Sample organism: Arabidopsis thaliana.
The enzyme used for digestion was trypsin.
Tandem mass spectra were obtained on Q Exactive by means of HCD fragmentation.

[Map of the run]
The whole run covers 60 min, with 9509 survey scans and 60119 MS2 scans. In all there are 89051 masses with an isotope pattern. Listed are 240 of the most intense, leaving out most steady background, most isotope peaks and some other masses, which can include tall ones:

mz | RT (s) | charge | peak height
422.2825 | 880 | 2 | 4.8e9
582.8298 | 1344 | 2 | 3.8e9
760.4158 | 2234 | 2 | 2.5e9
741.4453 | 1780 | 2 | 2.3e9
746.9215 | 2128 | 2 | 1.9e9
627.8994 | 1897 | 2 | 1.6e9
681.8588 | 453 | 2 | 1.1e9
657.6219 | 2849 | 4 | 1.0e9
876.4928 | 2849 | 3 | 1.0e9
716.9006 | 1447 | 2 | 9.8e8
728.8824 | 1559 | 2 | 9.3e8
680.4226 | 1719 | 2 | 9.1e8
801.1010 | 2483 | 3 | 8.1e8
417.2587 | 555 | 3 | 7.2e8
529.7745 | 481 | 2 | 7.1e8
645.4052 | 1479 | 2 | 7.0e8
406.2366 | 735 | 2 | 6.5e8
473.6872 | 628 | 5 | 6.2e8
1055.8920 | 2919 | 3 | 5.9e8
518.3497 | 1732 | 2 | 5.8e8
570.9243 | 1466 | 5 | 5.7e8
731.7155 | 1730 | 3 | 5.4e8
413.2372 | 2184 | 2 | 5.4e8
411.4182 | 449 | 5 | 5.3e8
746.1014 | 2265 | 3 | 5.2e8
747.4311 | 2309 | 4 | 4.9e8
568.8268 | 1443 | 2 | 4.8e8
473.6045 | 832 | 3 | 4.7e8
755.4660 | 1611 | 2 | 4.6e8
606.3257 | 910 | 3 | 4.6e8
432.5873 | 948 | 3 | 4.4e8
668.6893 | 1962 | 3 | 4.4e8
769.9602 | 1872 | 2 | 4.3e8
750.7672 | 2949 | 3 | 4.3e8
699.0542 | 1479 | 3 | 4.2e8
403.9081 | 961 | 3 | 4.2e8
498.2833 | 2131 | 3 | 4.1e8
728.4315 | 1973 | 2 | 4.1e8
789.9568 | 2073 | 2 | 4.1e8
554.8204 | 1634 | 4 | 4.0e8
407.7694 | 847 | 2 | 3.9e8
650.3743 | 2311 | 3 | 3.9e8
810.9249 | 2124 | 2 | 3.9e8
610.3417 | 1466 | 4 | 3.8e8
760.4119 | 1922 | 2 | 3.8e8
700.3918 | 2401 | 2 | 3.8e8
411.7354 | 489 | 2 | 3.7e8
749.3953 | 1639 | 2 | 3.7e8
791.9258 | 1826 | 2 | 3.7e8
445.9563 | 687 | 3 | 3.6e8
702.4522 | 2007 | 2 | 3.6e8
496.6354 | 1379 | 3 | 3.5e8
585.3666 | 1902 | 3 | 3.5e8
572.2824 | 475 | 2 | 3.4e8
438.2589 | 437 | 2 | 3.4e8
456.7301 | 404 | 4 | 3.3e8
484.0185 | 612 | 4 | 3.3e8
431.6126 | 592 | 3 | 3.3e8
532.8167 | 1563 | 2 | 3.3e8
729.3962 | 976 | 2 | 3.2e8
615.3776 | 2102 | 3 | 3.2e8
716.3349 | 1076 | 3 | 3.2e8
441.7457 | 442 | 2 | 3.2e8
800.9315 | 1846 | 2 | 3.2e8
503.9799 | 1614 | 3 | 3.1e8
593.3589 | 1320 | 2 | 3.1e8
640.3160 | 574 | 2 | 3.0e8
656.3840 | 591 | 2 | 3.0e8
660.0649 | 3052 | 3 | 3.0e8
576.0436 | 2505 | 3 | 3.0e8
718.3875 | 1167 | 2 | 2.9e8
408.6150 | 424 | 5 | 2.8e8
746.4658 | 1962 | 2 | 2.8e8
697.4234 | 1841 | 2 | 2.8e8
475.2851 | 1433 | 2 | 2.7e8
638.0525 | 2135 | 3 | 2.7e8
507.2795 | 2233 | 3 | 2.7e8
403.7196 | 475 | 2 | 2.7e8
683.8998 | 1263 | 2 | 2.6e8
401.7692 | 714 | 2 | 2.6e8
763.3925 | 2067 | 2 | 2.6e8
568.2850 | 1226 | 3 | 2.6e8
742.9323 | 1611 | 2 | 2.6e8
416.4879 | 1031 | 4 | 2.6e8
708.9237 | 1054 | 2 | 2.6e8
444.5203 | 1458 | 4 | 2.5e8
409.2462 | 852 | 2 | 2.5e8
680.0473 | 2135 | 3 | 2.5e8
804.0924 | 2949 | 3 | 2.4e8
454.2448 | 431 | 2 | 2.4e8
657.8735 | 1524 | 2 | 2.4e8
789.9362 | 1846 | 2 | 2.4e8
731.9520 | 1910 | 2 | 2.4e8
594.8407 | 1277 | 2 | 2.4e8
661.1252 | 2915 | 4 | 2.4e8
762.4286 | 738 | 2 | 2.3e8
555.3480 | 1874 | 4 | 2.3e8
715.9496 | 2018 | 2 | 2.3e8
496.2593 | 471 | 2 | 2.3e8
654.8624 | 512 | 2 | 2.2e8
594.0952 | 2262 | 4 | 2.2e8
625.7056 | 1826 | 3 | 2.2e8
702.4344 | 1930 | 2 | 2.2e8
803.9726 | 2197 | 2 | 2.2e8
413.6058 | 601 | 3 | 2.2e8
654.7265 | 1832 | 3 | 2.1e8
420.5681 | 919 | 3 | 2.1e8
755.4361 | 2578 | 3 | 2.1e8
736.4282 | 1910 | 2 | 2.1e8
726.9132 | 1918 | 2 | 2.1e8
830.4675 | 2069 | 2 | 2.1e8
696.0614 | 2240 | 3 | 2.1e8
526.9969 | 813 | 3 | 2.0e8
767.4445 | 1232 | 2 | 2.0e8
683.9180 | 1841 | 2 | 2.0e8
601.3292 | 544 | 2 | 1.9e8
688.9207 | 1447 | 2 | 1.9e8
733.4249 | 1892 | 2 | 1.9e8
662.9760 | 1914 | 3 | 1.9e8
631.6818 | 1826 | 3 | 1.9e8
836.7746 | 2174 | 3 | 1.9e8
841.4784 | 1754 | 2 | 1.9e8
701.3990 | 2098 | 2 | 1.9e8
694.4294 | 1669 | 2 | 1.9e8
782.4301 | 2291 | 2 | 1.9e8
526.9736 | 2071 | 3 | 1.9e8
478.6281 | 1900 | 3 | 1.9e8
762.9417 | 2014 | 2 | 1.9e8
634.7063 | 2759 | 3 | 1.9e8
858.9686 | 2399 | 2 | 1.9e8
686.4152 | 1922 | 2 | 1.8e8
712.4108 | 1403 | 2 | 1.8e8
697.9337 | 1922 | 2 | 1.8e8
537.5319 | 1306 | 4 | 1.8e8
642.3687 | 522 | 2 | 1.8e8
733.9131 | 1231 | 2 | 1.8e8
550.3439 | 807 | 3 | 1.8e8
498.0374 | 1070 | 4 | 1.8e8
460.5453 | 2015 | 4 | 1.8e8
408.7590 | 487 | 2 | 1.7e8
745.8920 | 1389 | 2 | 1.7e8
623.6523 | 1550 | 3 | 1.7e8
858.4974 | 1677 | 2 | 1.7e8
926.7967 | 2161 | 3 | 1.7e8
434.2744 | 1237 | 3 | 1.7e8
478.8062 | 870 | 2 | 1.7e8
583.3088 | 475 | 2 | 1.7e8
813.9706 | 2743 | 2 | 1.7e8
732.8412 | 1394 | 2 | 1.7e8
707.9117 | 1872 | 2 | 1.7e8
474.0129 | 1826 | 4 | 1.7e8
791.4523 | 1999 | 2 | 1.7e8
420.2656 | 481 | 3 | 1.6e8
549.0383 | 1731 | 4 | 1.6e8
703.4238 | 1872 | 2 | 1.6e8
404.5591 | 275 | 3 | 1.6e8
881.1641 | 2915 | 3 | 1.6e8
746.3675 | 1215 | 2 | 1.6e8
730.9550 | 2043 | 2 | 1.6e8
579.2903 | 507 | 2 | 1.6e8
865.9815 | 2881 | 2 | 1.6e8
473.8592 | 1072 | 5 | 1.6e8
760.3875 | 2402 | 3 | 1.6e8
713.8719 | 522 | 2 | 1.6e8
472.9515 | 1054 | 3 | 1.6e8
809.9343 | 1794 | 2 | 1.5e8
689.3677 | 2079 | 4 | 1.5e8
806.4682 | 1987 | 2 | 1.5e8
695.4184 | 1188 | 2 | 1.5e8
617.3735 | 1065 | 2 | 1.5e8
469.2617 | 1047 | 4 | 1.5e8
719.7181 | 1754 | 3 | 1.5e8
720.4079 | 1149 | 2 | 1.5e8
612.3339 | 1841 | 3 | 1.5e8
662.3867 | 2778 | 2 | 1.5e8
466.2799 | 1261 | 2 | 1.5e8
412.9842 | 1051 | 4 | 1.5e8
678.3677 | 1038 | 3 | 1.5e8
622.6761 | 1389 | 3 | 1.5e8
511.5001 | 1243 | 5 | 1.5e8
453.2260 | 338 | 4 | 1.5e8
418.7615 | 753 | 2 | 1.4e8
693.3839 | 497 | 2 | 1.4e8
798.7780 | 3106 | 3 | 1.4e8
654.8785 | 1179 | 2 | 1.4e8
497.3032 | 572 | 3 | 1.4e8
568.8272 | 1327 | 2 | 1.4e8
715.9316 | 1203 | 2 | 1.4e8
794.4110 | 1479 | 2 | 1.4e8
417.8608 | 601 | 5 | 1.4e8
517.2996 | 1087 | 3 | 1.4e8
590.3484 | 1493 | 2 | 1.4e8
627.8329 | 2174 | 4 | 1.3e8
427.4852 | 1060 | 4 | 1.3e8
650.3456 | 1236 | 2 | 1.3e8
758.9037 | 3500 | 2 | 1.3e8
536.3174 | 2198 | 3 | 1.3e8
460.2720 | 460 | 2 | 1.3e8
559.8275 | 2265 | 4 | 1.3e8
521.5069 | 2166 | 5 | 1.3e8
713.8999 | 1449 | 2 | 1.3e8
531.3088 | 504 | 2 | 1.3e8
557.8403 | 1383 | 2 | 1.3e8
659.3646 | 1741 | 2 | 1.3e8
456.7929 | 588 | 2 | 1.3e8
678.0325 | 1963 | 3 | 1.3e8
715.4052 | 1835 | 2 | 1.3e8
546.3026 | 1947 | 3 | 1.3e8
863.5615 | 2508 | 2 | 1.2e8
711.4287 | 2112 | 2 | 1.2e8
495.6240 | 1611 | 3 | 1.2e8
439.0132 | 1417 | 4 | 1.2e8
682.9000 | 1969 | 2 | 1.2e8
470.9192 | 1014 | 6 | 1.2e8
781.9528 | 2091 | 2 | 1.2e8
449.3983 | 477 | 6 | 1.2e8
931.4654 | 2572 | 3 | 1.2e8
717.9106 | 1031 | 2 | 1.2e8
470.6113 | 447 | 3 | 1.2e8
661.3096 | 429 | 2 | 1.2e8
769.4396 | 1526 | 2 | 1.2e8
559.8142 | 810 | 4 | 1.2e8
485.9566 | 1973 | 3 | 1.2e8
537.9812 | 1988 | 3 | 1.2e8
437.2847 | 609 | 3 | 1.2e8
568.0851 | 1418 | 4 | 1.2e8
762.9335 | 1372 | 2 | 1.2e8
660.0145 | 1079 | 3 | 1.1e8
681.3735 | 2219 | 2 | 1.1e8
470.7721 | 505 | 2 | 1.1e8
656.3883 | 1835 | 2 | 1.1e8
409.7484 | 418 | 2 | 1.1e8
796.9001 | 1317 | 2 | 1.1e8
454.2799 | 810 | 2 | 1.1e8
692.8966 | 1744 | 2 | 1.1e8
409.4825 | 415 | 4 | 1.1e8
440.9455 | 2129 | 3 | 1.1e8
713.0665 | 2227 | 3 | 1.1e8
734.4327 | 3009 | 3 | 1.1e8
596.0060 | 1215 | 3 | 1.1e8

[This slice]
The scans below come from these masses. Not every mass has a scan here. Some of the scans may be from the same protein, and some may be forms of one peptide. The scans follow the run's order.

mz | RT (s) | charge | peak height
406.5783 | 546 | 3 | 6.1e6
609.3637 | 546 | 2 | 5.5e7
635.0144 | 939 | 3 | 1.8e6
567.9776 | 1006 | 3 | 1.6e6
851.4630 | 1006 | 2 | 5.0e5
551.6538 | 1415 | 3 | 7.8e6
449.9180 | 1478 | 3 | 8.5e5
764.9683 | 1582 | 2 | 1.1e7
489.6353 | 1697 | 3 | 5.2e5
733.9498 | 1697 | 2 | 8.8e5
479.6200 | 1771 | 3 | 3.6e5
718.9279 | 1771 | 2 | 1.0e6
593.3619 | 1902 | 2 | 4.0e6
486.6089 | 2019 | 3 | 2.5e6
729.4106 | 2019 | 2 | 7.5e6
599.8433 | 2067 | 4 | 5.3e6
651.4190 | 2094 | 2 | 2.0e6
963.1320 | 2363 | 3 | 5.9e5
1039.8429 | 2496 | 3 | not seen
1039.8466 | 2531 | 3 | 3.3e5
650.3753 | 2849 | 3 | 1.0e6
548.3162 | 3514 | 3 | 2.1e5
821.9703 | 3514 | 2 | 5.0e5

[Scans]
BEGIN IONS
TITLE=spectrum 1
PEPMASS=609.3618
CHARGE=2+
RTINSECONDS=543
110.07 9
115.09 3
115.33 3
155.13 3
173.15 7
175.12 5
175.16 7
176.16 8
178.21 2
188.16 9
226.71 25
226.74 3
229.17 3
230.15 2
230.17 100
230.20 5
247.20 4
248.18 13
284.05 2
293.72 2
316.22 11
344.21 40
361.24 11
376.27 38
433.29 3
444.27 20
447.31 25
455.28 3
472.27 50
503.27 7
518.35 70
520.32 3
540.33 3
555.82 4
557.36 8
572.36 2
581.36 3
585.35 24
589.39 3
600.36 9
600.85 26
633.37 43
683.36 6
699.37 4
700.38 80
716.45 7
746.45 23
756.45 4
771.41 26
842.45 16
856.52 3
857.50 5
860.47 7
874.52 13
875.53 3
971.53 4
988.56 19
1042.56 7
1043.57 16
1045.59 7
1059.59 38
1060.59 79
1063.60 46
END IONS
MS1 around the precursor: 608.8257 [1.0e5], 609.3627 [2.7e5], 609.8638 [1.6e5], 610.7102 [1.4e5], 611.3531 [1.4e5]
Putative peptide: [TMT6plex]-NQIDAAK[TMT6plex], 99%
Source protein: Uncharacterized protein At2g37660, chloroplastic (At2g37660, O80934) (or a close relative)
Explained peaks: intact tag (230.17), a1 (316.22), b1 (344.21), y1 (376.27), a2 (444.27), y2 (447.31), b2 (472.27), y3 (518.35), a3 (557.36), b3 (585.35), precursor-H2O 2+ (600.36), precursor-NH3 2+ (600.85), y4 (633.37), b4-NH3 (683.36), b4 (700.38), y5 (746.45), b5 (771.41), b6 (842.45), y6-NH3 (857.50), y6 (874.52), y6 13C (875.53)

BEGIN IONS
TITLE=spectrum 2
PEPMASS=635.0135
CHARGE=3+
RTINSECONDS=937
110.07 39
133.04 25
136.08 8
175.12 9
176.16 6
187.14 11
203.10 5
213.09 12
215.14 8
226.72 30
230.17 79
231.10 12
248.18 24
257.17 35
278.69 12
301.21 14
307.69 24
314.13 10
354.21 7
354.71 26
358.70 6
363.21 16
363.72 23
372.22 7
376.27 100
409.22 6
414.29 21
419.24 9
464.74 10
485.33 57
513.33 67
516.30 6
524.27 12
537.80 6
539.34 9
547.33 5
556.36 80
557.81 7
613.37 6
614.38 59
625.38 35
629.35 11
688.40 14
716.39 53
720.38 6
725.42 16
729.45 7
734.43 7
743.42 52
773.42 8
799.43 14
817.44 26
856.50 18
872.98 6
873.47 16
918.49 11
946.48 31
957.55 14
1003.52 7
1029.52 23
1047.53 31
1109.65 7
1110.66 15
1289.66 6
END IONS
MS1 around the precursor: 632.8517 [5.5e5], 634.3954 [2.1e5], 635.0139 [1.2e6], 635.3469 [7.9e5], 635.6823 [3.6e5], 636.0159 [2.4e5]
Putative peptide: [TMT6plex]-AIAAC[Carbamidomethyl]TETIETHK[TMT6plex], 99%
Source protein: Eukaryotic translation initiation factor 2 subunit alpha homolog (At2g40290, Q9SIZ2)
Explained peaks: imm H (110.07), imm C(cam) (133.04), TI-CO internal (187.14), TE-CO internal (203.10), TE-H2O internal (213.09), TI internal (215.14), intact tag (230.17), TE internal (231.10), y2 2+ (257.17), b1 (301.21), y3 2+ (307.69), y4-H2O 2+ (363.21), y4 2+ (372.22), y1 (376.27), b2 (414.29), b3 (485.33), y2 (513.33), b4 (556.36), y3 (614.38), a5 (688.40), b5 (716.39), y4 (743.42), b6-H2O (799.43), b6 (817.44), a7 (918.49), b7 (946.48), y6 (957.55), b8-H2O (1029.52), b8 (1047.53), b10 (1289.66)

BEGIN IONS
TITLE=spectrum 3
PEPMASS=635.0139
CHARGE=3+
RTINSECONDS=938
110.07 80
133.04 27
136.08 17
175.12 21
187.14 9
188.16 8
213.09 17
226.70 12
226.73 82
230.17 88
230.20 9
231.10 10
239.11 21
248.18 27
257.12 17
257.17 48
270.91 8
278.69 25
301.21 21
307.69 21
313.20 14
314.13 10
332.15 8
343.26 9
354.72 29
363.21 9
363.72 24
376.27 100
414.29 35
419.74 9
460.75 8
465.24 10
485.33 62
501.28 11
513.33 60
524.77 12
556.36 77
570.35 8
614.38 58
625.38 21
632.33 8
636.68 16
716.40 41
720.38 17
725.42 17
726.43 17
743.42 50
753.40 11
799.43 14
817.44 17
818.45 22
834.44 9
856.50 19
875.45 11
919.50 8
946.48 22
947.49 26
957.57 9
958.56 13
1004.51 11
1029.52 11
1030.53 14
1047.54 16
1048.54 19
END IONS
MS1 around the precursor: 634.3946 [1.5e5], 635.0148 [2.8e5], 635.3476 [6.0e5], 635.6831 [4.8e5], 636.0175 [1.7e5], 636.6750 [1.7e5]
Same precursor as scan 2 and at about the same time. Recurring here: that scan's b8, y1, y2, y2 2+, y3, y3 2+, y4 and y6.
Putative peptide: [TMT6plex]-AIAAC[Carbamidomethyl]TETIETHK[TMT6plex], 99%
Source protein: Eukaryotic translation initiation factor 2 subunit alpha homolog (At2g40290, Q9SIZ2)
Explained peaks: imm H (110.07), imm C(cam) (133.04), TE-H2O internal (213.09), intact tag (230.17), TE internal (231.10), TH internal (239.11), y2 2+ (257.17), b1 (301.21), y3 2+ (307.69), TET-H2O internal (314.13), TET internal (332.15), y4-H2O 2+ (363.21), y1 (376.27), b2 (414.29), y5-H2O 2+ (419.74), b3 (485.33), y2 (513.33), b4 (556.36), y3 (614.38), b5 (716.40), y4-H2O (725.42), y4 (743.42), b6-H2O (799.43), b6 (817.44), y5 (856.50), b7 (946.48), y6 (957.57), b8-H2O (1029.52), b8-H2O 13C (1030.53), b8 (1047.54), b8 13C (1048.54)

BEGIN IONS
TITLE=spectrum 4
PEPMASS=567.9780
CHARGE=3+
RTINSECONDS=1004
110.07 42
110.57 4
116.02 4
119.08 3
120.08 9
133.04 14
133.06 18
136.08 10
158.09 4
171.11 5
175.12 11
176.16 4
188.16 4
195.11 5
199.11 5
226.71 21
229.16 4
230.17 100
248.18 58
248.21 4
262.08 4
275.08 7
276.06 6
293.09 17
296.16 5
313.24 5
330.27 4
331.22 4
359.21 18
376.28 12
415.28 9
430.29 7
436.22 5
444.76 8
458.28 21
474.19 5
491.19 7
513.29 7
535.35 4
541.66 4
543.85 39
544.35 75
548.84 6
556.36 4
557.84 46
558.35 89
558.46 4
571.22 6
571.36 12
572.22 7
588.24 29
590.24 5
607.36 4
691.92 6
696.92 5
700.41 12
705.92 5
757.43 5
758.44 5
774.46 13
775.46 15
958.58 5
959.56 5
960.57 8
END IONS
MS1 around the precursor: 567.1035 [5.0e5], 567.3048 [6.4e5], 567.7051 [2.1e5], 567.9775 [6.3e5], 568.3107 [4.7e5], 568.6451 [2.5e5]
Putative peptide: [TMT6plex]-EVLEGK[TMT6plex]PPTC[Carbamidomethyl]N, 99%
Source protein: aspartate-semialdehyde dehydrogenase (Q9LQU9)
Explained peaks: imm C(cam) (133.04), y1 (133.06), intact tag (230.17), y2-H2O (275.08), y2-NH3 (276.06), y2 (293.09), PPT internal (296.16), a1 (331.22), b1 (359.21), a2 (430.29), b2 (458.28), y4 (491.19), b6-H2O 2+ (548.84), b6 2+ (557.84), y5-NH3 (571.22), b3 (571.36), y5 (588.24), b4 (700.41), b5 (757.43)

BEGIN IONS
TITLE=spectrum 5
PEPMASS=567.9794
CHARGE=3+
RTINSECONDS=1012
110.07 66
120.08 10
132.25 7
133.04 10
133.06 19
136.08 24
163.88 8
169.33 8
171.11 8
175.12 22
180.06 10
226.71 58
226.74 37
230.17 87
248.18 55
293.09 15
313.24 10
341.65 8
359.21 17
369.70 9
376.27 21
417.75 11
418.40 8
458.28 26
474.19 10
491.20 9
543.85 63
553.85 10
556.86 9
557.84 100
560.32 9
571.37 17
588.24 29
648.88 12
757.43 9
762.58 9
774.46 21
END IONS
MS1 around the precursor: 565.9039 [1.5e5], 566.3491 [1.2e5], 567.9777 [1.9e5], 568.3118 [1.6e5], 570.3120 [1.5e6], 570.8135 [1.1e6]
The same precursor as scan 4 and at about the same time. Shared peaks include that scan's b2, b3, b5, b6 2+, y1, y2, y4 and y5.
Putative peptide: [TMT6plex]-EVLEGK[TMT6plex]PPTC[Carbamidomethyl]N, 99%
Source protein: aspartate-semialdehyde dehydrogenase (Q9LQU9)
Explained peaks: imm C(cam) (133.04), y1 (133.06), intact tag (230.17), y2 (293.09), b1 (359.21), b2 (458.28), y4 (491.20), b6 2+ (557.84), b3 (571.37), y5 (588.24), b5 (757.43)

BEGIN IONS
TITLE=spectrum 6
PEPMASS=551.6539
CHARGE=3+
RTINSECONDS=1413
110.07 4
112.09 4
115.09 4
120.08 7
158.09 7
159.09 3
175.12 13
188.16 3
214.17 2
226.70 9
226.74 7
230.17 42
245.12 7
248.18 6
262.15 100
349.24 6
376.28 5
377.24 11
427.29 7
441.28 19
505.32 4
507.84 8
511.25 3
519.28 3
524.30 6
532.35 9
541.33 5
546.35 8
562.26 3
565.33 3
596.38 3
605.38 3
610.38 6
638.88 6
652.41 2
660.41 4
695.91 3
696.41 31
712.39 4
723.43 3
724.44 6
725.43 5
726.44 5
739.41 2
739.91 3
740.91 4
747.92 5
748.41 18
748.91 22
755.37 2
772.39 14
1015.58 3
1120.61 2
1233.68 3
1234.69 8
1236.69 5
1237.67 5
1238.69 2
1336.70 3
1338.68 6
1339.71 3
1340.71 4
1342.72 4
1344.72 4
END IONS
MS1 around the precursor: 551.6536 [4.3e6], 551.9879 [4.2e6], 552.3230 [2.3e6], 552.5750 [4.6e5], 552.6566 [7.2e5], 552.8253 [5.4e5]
Putative peptide: [TMT6plex]-FFK[TMT6plex]PLQGDSR, 99%
Source protein: Inositol polyphosphate multikinase alpha (IPK2a, Q9LY23) (or a close relative)
Explained peaks: imm R-NH3 (112.09), imm F (120.08), y1-NH3 (158.09), y1 (175.12), intact tag (230.17), y2-NH3 (245.12), y2 (262.15), a1 (349.24), b1 (377.24), b3 2+ (441.28), FK[TMT6plex] internal (505.32), PLQGD internal (511.25), b2 (524.30), b5 2+ (546.35), y5 (562.26), y8 2+ (565.33), b6 2+ (610.38), b8 2+ (696.41), b9 2+ (739.91), y7-NH3 (755.37), y7 (772.39)

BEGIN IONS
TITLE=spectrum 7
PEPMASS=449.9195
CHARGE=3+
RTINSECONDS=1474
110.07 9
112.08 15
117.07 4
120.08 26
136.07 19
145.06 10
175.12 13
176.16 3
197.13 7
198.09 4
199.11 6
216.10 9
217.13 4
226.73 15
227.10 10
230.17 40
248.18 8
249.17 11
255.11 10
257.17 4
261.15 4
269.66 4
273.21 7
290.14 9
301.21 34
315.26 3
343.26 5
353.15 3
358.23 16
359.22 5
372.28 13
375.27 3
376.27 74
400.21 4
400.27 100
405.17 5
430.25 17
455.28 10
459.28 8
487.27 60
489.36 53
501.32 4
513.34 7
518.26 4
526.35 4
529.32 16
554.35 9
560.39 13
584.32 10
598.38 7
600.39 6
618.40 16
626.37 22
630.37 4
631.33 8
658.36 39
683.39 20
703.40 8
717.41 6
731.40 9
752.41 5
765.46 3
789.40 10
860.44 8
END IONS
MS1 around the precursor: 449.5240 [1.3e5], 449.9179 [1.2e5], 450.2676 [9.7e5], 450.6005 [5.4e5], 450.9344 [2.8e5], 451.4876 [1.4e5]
Putative peptide: [TMT6plex]-APGVYIIDDR, 90%
Source protein: aspartate-semialdehyde dehydrogenase (Q9LQU9)
Explained peaks: imm Y (136.07), y1 (175.12), intact tag (230.17), a1 (273.21), y2 (290.14), b1 (301.21), y3 (405.17), b3 (455.28), y4 (518.26), a4 (526.35), b4 (554.35), y5 (631.33), b5 (717.41)

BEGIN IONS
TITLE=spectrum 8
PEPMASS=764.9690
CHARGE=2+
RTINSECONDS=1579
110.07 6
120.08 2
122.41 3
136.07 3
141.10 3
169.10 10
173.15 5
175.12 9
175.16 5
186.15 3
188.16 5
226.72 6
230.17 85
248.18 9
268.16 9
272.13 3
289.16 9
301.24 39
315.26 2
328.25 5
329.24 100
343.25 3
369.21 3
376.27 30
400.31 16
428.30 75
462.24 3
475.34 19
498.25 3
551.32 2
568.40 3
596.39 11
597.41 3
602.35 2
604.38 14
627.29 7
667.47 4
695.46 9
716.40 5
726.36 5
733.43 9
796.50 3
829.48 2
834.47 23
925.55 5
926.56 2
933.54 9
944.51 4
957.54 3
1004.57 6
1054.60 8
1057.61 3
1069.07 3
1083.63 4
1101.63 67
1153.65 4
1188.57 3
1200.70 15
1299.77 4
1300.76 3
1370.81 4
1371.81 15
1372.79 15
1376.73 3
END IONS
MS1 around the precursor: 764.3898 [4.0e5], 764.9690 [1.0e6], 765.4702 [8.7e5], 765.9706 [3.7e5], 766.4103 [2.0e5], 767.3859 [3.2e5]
Putative peptide: [TMT6plex]-VVPAVTEEVK[TMT6plex], 99%
Source protein: Eukaryotic translation initiation factor 2 subunit alpha homolog (At2g40290, Q9SIZ2)
Explained peaks: PA-CO internal (141.10), PA internal (169.10), intact tag (230.17), VPA internal (268.16), a1 (301.24), b1 (329.24), PAVT internal (369.21), y1 (376.27), a2 (400.31), b2 (428.30), y2 (475.34), PAVTE internal (498.25), y8 2+ (551.32), a4 (568.40), b4 (596.39), b4 13C (597.41), y3 (604.38), PAVTEE internal (627.29), a5 (667.47), b5 (695.46), y4-NH3 (716.40), y4 (733.43), b6 (796.50), y5 (834.47), b7 (925.55), b7 13C (926.56), y6 (933.54), y7 (1004.57), b8 (1054.60), y8-H2O (1083.63), y8 (1101.63), b9 (1153.65), y9 (1200.70)

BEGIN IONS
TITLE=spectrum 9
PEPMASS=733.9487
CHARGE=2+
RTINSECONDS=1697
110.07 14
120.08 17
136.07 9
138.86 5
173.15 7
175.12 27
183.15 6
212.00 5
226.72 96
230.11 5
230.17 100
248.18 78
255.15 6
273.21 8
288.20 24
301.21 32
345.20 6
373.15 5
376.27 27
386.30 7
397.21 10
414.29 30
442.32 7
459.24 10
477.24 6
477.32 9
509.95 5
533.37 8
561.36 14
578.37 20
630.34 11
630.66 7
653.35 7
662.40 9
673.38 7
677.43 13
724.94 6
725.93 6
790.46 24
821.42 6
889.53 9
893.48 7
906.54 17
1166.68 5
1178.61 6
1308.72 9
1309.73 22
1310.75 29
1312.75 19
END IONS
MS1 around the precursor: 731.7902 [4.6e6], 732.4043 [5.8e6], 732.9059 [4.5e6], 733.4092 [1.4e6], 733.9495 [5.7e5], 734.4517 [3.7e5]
Putative peptide: [TMT6plex]-ALFTQVTTK[TMT6plex], 99%
Source protein: Uncharacterized protein At2g37660, chloroplastic (At2g37660, O80934)
Explained peaks: imm F (120.08), intact tag (230.17), a1 (273.21), b1 (301.21), y1 (376.27), a2 (386.30), b2 (414.29), y2 (477.32), a3 (533.37), b3 (561.36), y3 (578.37), b4 (662.40), y4 (677.43), precursor-H2O 2+ (724.94), b5 (790.46), b6 (889.53), y6 (906.54), y8 (1166.68)

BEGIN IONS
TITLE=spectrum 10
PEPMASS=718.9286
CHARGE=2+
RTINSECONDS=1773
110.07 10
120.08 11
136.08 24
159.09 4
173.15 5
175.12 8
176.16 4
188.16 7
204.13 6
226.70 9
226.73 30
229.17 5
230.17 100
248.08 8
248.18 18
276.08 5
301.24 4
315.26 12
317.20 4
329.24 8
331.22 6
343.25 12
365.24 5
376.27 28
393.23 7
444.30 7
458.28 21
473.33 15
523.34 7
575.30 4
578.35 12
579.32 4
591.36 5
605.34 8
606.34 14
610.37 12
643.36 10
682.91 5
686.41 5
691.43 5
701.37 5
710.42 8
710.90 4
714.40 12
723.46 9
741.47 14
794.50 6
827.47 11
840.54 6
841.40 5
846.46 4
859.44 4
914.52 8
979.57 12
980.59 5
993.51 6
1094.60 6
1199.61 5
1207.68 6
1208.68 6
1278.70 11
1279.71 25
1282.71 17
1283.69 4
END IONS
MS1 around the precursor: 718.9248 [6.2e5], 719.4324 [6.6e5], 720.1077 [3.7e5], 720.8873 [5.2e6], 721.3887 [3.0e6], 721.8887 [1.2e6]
Putative peptide: [TMT6plex]-LDGQALSFK[TMT6plex], 99%
Source protein: Expansin-A14 (EXPA14, Q9FMA0)
Explained peaks: imm F (120.08), intact tag (230.17), a1 (315.26), b1 (343.25), y1 (376.27), b2 (458.28), y2 (523.34), y3 (610.37), b4 (643.36), precursor-NH3 2+ (710.42), b5 (714.40), y4 (723.46), y5 (794.50), b6 (827.47), b7 (914.52), y7 (979.57), y7 13C (980.59), y8 (1094.60)

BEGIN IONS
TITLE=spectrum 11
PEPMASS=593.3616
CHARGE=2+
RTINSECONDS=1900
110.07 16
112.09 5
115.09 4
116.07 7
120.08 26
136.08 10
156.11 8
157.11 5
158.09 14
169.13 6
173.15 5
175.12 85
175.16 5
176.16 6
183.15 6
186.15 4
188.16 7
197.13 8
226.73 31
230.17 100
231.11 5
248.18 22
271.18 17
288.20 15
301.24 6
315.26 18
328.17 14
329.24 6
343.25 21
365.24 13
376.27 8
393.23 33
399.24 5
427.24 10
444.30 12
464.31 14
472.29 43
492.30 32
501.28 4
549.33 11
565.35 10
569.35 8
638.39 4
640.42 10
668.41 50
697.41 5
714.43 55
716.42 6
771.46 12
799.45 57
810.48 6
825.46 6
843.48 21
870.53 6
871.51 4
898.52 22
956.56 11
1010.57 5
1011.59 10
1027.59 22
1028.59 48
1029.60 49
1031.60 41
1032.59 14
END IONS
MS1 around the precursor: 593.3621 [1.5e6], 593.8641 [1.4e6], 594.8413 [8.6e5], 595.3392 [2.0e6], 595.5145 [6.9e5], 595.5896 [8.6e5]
Putative peptide: [TMT6plex]-IEPVMVLR, 99%
Source protein: Eukaryotic translation initiation factor 2 subunit alpha homolog (At2g40290, Q9SIZ2)
Explained peaks: imm R-NH3 (112.09), y1-H2O (157.11), y1-NH3 (158.09), PV-CO internal (169.13), y1 (175.12), PV internal (197.13), intact tag (230.17), VM internal (231.11), y2-NH3 (271.18), y2 (288.20), a1 (315.26), PVM internal (328.17), b1 (343.25), PVMV internal (427.24), a2 (444.30), b2 (472.29), y4-NH3 (501.28), b3 (569.35), a4 (640.42), b4 (668.41), y6-NH3 (697.41), y6 (714.43), a5 (771.46), b5 (799.45), y7-H2O (825.46), y7 (843.48), a6 (870.53), b6 (898.52)

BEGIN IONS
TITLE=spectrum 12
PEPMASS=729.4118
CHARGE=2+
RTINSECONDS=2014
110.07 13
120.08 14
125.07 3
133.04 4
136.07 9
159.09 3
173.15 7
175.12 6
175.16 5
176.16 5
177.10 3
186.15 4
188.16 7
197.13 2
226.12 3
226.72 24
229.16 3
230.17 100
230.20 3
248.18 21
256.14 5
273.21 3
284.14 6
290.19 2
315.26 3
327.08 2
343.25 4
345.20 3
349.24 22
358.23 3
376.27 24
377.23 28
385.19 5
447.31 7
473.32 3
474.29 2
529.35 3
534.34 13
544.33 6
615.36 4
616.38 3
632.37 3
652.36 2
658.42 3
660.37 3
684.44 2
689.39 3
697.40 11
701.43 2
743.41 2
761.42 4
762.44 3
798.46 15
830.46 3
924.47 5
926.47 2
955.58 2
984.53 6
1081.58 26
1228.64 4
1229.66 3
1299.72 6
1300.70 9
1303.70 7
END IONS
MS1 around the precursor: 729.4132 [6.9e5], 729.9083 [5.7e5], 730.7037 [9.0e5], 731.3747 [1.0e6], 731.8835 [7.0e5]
Putative peptide: [TMT6plex]-FPWTYSAK[TMT6plex], 99%
Source protein: (S)-ureidoglycine aminohydrolase cupin domain-containing protein (AN1_LOCUS17616, A0A654FMZ3)
Explained peaks: imm F (120.08), imm Y (136.07), imm W (159.09), intact tag (230.17), a1 (349.24), y1 (376.27), b1 (377.23), PWT internal (385.19), y2 (447.31), b2 (474.29), y3 (534.34), a3 (632.37), b3 (660.37), y4 (697.40), b4-H2O (743.41), b4 (761.42), y5 (798.46), b5 (924.47), y6 (984.53), y7 (1081.58)

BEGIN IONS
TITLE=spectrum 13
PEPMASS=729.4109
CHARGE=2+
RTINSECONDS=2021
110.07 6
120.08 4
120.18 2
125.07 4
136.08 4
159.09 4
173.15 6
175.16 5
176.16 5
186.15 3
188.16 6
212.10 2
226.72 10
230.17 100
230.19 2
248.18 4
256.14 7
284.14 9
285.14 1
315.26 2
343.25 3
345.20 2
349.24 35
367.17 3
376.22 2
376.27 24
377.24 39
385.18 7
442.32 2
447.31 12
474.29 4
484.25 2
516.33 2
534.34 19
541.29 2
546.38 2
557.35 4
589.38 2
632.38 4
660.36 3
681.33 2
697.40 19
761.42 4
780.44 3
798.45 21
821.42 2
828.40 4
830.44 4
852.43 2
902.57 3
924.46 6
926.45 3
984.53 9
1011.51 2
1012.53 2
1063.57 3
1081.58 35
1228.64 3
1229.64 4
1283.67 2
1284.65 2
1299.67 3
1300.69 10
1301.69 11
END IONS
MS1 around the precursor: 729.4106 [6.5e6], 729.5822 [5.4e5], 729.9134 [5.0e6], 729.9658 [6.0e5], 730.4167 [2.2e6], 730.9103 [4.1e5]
Same precursor as scan 12 and at about the same time. The peaks in common include scan 12's b4, y1, y2, y3, y4, y5, y6 and y7.
Putative peptide: [TMT6plex]-FPWTYSAK[TMT6plex], 99%
Source protein: (S)-ureidoglycine aminohydrolase cupin domain-containing protein (AN1_LOCUS17616, A0A654FMZ3)
Explained peaks: imm F (120.08), imm Y (136.08), imm W (159.09), intact tag (230.17), PW-CO internal (256.14), PW internal (284.14), PW internal 13C (285.14), a1 (349.24), PWT-H2O internal (367.17), y1 (376.27), b1 (377.24), PWT internal (385.18), y2 (447.31), b2 (474.29), y6-NH3 2+ (484.25), y3-H2O (516.33), y3 (534.34), y7 2+ (541.29), a3 (632.38), b3 (660.36), y4 (697.40), b4 (761.42), y5-H2O (780.44), y5 (798.45), y6 (984.53), b6 (1011.51), y7-H2O (1063.57), y7 (1081.58)

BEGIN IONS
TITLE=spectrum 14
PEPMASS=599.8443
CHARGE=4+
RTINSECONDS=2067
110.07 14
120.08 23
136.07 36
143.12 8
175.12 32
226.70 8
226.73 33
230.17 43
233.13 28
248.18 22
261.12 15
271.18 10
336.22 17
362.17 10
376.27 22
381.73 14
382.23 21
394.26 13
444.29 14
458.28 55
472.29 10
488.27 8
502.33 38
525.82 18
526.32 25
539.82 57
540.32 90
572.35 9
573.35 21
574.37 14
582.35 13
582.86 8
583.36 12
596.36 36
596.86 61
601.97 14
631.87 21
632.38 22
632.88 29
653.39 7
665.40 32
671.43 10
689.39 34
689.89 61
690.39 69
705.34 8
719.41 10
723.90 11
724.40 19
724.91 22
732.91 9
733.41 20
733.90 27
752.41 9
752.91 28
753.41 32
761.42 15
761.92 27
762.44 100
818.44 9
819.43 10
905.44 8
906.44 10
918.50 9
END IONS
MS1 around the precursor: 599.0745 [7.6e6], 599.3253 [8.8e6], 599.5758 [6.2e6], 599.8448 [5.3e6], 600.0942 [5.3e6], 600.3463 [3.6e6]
Putative peptide: [TMT6plex]-K[TMT6plex]AEQYLADSGIPYTIIR, 99%
Source protein: Uncharacterized protein At2g37660, chloroplastic (At2g37660, O80934)
Explained peaks: imm Y (136.07), y1 (175.12), intact tag (230.17), y2-NH3 (271.18), PYT internal (362.17), y6 2+ (381.73), b3 2+ (394.26), b4 2+ (458.28), y4 (502.33), b5 2+ (539.82), b6 2+ (596.36), b7 2+ (631.87), b7 2+ 13C (632.38), b7 2+ 13C2 (632.88), y5 (665.40), b8 2+ (689.39), b9-H2O 2+ (723.90), b9-NH3 2+ (724.40), b9-NH3 2+ 13C (724.91), b9 2+ (732.91), b10-H2O 2+ (752.41), b10-NH3 2+ (752.91), b10-NH3 2+ 13C (753.41), b10 2+ (761.42), b10 2+ 13C (761.92), y6 (762.44)

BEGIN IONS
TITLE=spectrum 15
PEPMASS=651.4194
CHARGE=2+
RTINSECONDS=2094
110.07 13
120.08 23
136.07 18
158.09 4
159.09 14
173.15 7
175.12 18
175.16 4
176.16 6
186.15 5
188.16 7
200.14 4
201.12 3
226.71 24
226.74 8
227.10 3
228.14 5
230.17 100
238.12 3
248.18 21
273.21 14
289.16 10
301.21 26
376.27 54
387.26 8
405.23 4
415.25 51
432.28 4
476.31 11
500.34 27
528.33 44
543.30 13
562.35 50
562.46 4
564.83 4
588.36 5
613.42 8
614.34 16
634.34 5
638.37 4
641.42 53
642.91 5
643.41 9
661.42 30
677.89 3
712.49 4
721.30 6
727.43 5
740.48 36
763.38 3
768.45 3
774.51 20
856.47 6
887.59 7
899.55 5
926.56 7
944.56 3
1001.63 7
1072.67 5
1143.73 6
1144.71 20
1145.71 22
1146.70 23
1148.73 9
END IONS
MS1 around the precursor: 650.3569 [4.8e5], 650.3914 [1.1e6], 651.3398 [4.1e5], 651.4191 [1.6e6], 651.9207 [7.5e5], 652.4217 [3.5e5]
Putative peptide: [TMT6plex]-ANILVWK[TMT6plex], 99%
Source protein: Uncharacterized protein At2g37660, chloroplastic (At2g37660, O80934)
Explained peaks: imm W (159.09), NI-CO internal (200.14), NI internal (228.14), intact tag (230.17), a1 (273.21), b1 (301.21), y1 (376.27), a2 (387.26), b2 (415.25), a3 (500.34), b3 (528.33), y2 (562.35), a4 (613.42), b4 (641.42), y3-H2O (643.41), y3 (661.42), a5 (712.49), b5 (740.48), y4 (774.51), y5 (887.59), b6 (926.56), y6 (1001.63)

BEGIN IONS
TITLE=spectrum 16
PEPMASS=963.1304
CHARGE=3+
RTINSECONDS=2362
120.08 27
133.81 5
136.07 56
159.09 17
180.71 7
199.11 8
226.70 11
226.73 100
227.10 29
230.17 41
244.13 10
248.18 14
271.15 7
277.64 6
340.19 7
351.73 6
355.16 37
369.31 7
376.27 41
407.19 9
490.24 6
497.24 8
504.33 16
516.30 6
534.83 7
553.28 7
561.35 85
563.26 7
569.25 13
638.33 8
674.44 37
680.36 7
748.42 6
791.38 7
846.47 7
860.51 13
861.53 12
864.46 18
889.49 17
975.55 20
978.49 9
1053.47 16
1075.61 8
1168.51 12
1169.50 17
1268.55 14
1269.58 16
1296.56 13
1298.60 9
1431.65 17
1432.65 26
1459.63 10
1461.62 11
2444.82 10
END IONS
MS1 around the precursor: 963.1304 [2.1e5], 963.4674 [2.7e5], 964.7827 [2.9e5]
Putative peptide: GGRPEFFFDDGAYPEQVDWIGQK[TMT6plex], 99%
Source protein: Uncharacterized protein At2g37660, chloroplastic (At2g37660, O80934)
Explained peaks: imm F (120.08), imm W (159.09), PE-CO internal (199.11), PE internal (227.10), intact tag (230.17), b3 (271.15), PEQ internal (355.16), y1 (376.27), b5 (497.24), y2 (504.33), y3 (561.35), PEQVD internal (569.25), y4 (674.44), b7 (791.38), y5 (860.51), y5 13C (861.53), y6 (975.55), b9 (1053.47), b10 (1168.51), b10 13C (1169.50), a12 (1268.55), b12 (1296.56), b13 (1459.63)

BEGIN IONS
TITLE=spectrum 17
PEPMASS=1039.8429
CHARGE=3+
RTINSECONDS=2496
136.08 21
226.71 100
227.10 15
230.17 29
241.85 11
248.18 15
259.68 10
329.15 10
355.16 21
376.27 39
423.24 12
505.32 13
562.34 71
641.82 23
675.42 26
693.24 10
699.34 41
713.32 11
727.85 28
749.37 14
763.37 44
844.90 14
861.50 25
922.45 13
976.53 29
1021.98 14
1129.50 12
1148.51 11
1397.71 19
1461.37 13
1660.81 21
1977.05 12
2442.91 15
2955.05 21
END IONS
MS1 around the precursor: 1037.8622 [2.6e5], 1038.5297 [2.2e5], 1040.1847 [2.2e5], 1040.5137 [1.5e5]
Putative peptide: [TMT6plex]-GGRPEFFFDDGAYPEQVDWIGQ[Deamidated]K[TMT6plex], 99%
Source protein: Uncharacterized protein At2g37660, chloroplastic (At2g37660, O80934)
Explained peaks: imm Y (136.08), PE internal (227.10), intact tag (230.17), PEQ internal (355.16), y1 (376.27), y2 (505.32), y3 (562.34), b9 2+ (641.82), y4 (675.42), b10 2+ (699.34), b11 2+ (727.85), b12 2+ (763.37), b13 2+ (844.90), y5 (861.50), y6 (976.53), b16 2+ (1021.98)

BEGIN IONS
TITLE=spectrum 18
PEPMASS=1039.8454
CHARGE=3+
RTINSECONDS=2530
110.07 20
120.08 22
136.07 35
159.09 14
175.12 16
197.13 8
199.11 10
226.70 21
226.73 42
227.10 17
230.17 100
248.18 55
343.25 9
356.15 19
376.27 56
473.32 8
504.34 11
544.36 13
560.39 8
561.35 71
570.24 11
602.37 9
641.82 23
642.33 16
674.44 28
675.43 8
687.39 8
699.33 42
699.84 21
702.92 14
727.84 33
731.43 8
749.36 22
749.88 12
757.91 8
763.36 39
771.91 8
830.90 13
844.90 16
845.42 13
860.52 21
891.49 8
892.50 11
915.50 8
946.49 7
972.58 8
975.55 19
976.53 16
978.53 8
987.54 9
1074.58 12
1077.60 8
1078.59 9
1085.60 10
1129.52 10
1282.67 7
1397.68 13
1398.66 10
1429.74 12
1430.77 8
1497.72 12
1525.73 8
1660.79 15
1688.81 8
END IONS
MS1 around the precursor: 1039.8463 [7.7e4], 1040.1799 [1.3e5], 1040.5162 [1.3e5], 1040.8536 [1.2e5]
The same precursor as scan 17. A modification may sit on another residue here, which would move the fragments between the two sites. Recurring here: that scan's b9 2+, b10 2+, b11 2+, b12 2+, b13 2+ and y1.
Putative peptide: [TMT6plex]-GGRPEFFFDDGAYPEQ[Deamidated]VDWIGQK[TMT6plex], 95%
Source protein: Uncharacterized protein At2g37660, chloroplastic (At2g37660, O80934)
Explained peaks: imm F (120.08), imm Y (136.07), imm W (159.09), PE-CO internal (199.11), PE internal (227.10), intact tag (230.17), PEQ[Deamidated] internal (356.15), y1 (376.27), y2 (504.34), y3 (561.35), PEQ[Deamidated]VD internal (570.24), b9 2+ (641.82), b9 2+ 13C (642.33), y4 (674.44), b10 2+ (699.33), b10 2+ 13C (699.84), b11 2+ (727.84), b12 2+ (763.36), b13 2+ (844.90), y5 (860.52), y6 (975.55), y7 (1074.58), b18 2+ (1129.52), b9 (1282.67), b10 (1397.68), b10 13C (1398.66), y10 (1429.74), y10 13C (1430.77), a12 (1497.72), b12 (1525.73), a13 (1660.79), b13 (1688.81)

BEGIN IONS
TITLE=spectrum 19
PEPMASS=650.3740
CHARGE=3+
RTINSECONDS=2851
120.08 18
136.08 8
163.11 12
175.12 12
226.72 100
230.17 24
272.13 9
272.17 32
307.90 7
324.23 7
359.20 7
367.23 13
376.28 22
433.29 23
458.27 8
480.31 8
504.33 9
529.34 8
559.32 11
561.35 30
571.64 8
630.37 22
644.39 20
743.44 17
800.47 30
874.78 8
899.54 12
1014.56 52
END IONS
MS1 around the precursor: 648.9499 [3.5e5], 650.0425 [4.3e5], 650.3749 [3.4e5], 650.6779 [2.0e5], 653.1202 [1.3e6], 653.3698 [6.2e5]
Putative peptide: unknown

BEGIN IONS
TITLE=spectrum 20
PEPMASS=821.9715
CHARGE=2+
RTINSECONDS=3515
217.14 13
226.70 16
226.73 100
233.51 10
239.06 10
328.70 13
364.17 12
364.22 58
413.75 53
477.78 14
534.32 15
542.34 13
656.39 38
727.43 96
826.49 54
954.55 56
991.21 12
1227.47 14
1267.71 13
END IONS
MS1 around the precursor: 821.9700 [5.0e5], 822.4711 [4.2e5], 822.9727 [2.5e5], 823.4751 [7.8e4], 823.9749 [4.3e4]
Putative peptide: [TMT6plex]-GAALNAVQIAEMLL, 90%
Source protein: aspartate-semialdehyde dehydrogenase (Q9LQU9)
Explained peaks: b4 (542.34), b5 (656.39), b6 (727.43), b7 (826.49), b8 (954.55), b11 (1267.71)

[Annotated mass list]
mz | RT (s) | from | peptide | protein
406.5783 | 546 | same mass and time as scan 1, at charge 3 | [TMT6plex]-NQIDAAK[TMT6plex] | At2g37660 (or a close relative)
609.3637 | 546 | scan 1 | [TMT6plex]-NQIDAAK[TMT6plex] | At2g37660 (or a close relative)
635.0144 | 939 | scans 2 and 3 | [TMT6plex]-AIAAC[Carbamidomethyl]TETIETHK[TMT6plex] | At2g40290
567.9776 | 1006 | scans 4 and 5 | [TMT6plex]-EVLEGK[TMT6plex]PPTC[Carbamidomethyl]N | aspartate-semialdehyde dehydrogenase (Q9LQU9)
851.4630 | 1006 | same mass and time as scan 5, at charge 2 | [TMT6plex]-EVLEGK[TMT6plex]PPTC[Carbamidomethyl]N | aspartate-semialdehyde dehydrogenase (Q9LQU9)
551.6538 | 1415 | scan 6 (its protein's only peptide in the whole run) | [TMT6plex]-FFK[TMT6plex]PLQGDSR | IPK2a (or a close relative) (rests on one peptide)
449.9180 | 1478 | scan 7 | [TMT6plex]-APGVYIIDDR | aspartate-semialdehyde dehydrogenase (Q9LQU9)
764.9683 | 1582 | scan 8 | [TMT6plex]-VVPAVTEEVK[TMT6plex] | At2g40290
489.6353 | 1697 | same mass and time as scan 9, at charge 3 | [TMT6plex]-ALFTQVTTK[TMT6plex] | At2g37660
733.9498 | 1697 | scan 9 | [TMT6plex]-ALFTQVTTK[TMT6plex] | At2g37660
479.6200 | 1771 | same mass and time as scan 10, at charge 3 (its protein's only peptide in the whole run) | [TMT6plex]-LDGQALSFK[TMT6plex] | EXPA14 (rests on one peptide)
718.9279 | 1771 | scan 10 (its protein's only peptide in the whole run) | [TMT6plex]-LDGQALSFK[TMT6plex] | EXPA14 (rests on one peptide)
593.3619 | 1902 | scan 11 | [TMT6plex]-IEPVMVLR | At2g40290
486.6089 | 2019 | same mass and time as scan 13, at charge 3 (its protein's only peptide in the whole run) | [TMT6plex]-FPWTYSAK[TMT6plex] | (S)-ureidoglycine aminohydrolase cupin domain-containing protein (A0A654FMZ3) (rests on one peptide)
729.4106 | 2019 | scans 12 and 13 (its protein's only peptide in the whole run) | [TMT6plex]-FPWTYSAK[TMT6plex] | (S)-ureidoglycine aminohydrolase cupin domain-containing protein (A0A654FMZ3) (rests on one peptide)
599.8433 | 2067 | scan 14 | [TMT6plex]-K[TMT6plex]AEQYLADSGIPYTIIR | At2g37660
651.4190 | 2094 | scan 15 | [TMT6plex]-ANILVWK[TMT6plex] | At2g37660
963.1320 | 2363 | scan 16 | GGRPEFFFDDGAYPEQVDWIGQK[TMT6plex] | At2g37660
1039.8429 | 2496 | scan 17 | [TMT6plex]-GGRPEFFFDDGAYPEQVDWIGQ[Deamidated]K[TMT6plex] | At2g37660
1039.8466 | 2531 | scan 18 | [TMT6plex]-GGRPEFFFDDGAYPEQ[Deamidated]VDWIGQK[TMT6plex] | At2g37660
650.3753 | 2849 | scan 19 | unlabelled | -
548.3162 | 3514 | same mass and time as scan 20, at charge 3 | [TMT6plex]-GAALNAVQIAEMLL | aspartate-semialdehyde dehydrogenase (Q9LQU9)
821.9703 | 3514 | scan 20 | [TMT6plex]-GAALNAVQIAEMLL | aspartate-semialdehyde dehydrogenase (Q9LQU9)

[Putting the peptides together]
- Scans 1, 9, 14, 15, 16, 17 and 18: 5 peptides of Uncharacterized protein At2g37660, chloroplastic (At2g37660, O80934). These scans cover residues 164-193, 221-227, 229-245 and 316-324 of its 325 residues. 1 of the peptides could also come from a close relative.
- Scans 2, 3, 8 and 11: 3 peptides of Eukaryotic translation initiation factor 2 subunit alpha homolog (At2g40290, Q9SIZ2). These scans cover residues 72-79, 180-189 and 270-282 of its 344 residues.
- Scans 4, 5, 7 and 20: 3 peptides of aspartate-semialdehyde dehydrogenase (Q9LQU9). These scans cover residues 539-549, 662-671 and 717-730 of its 730 residues.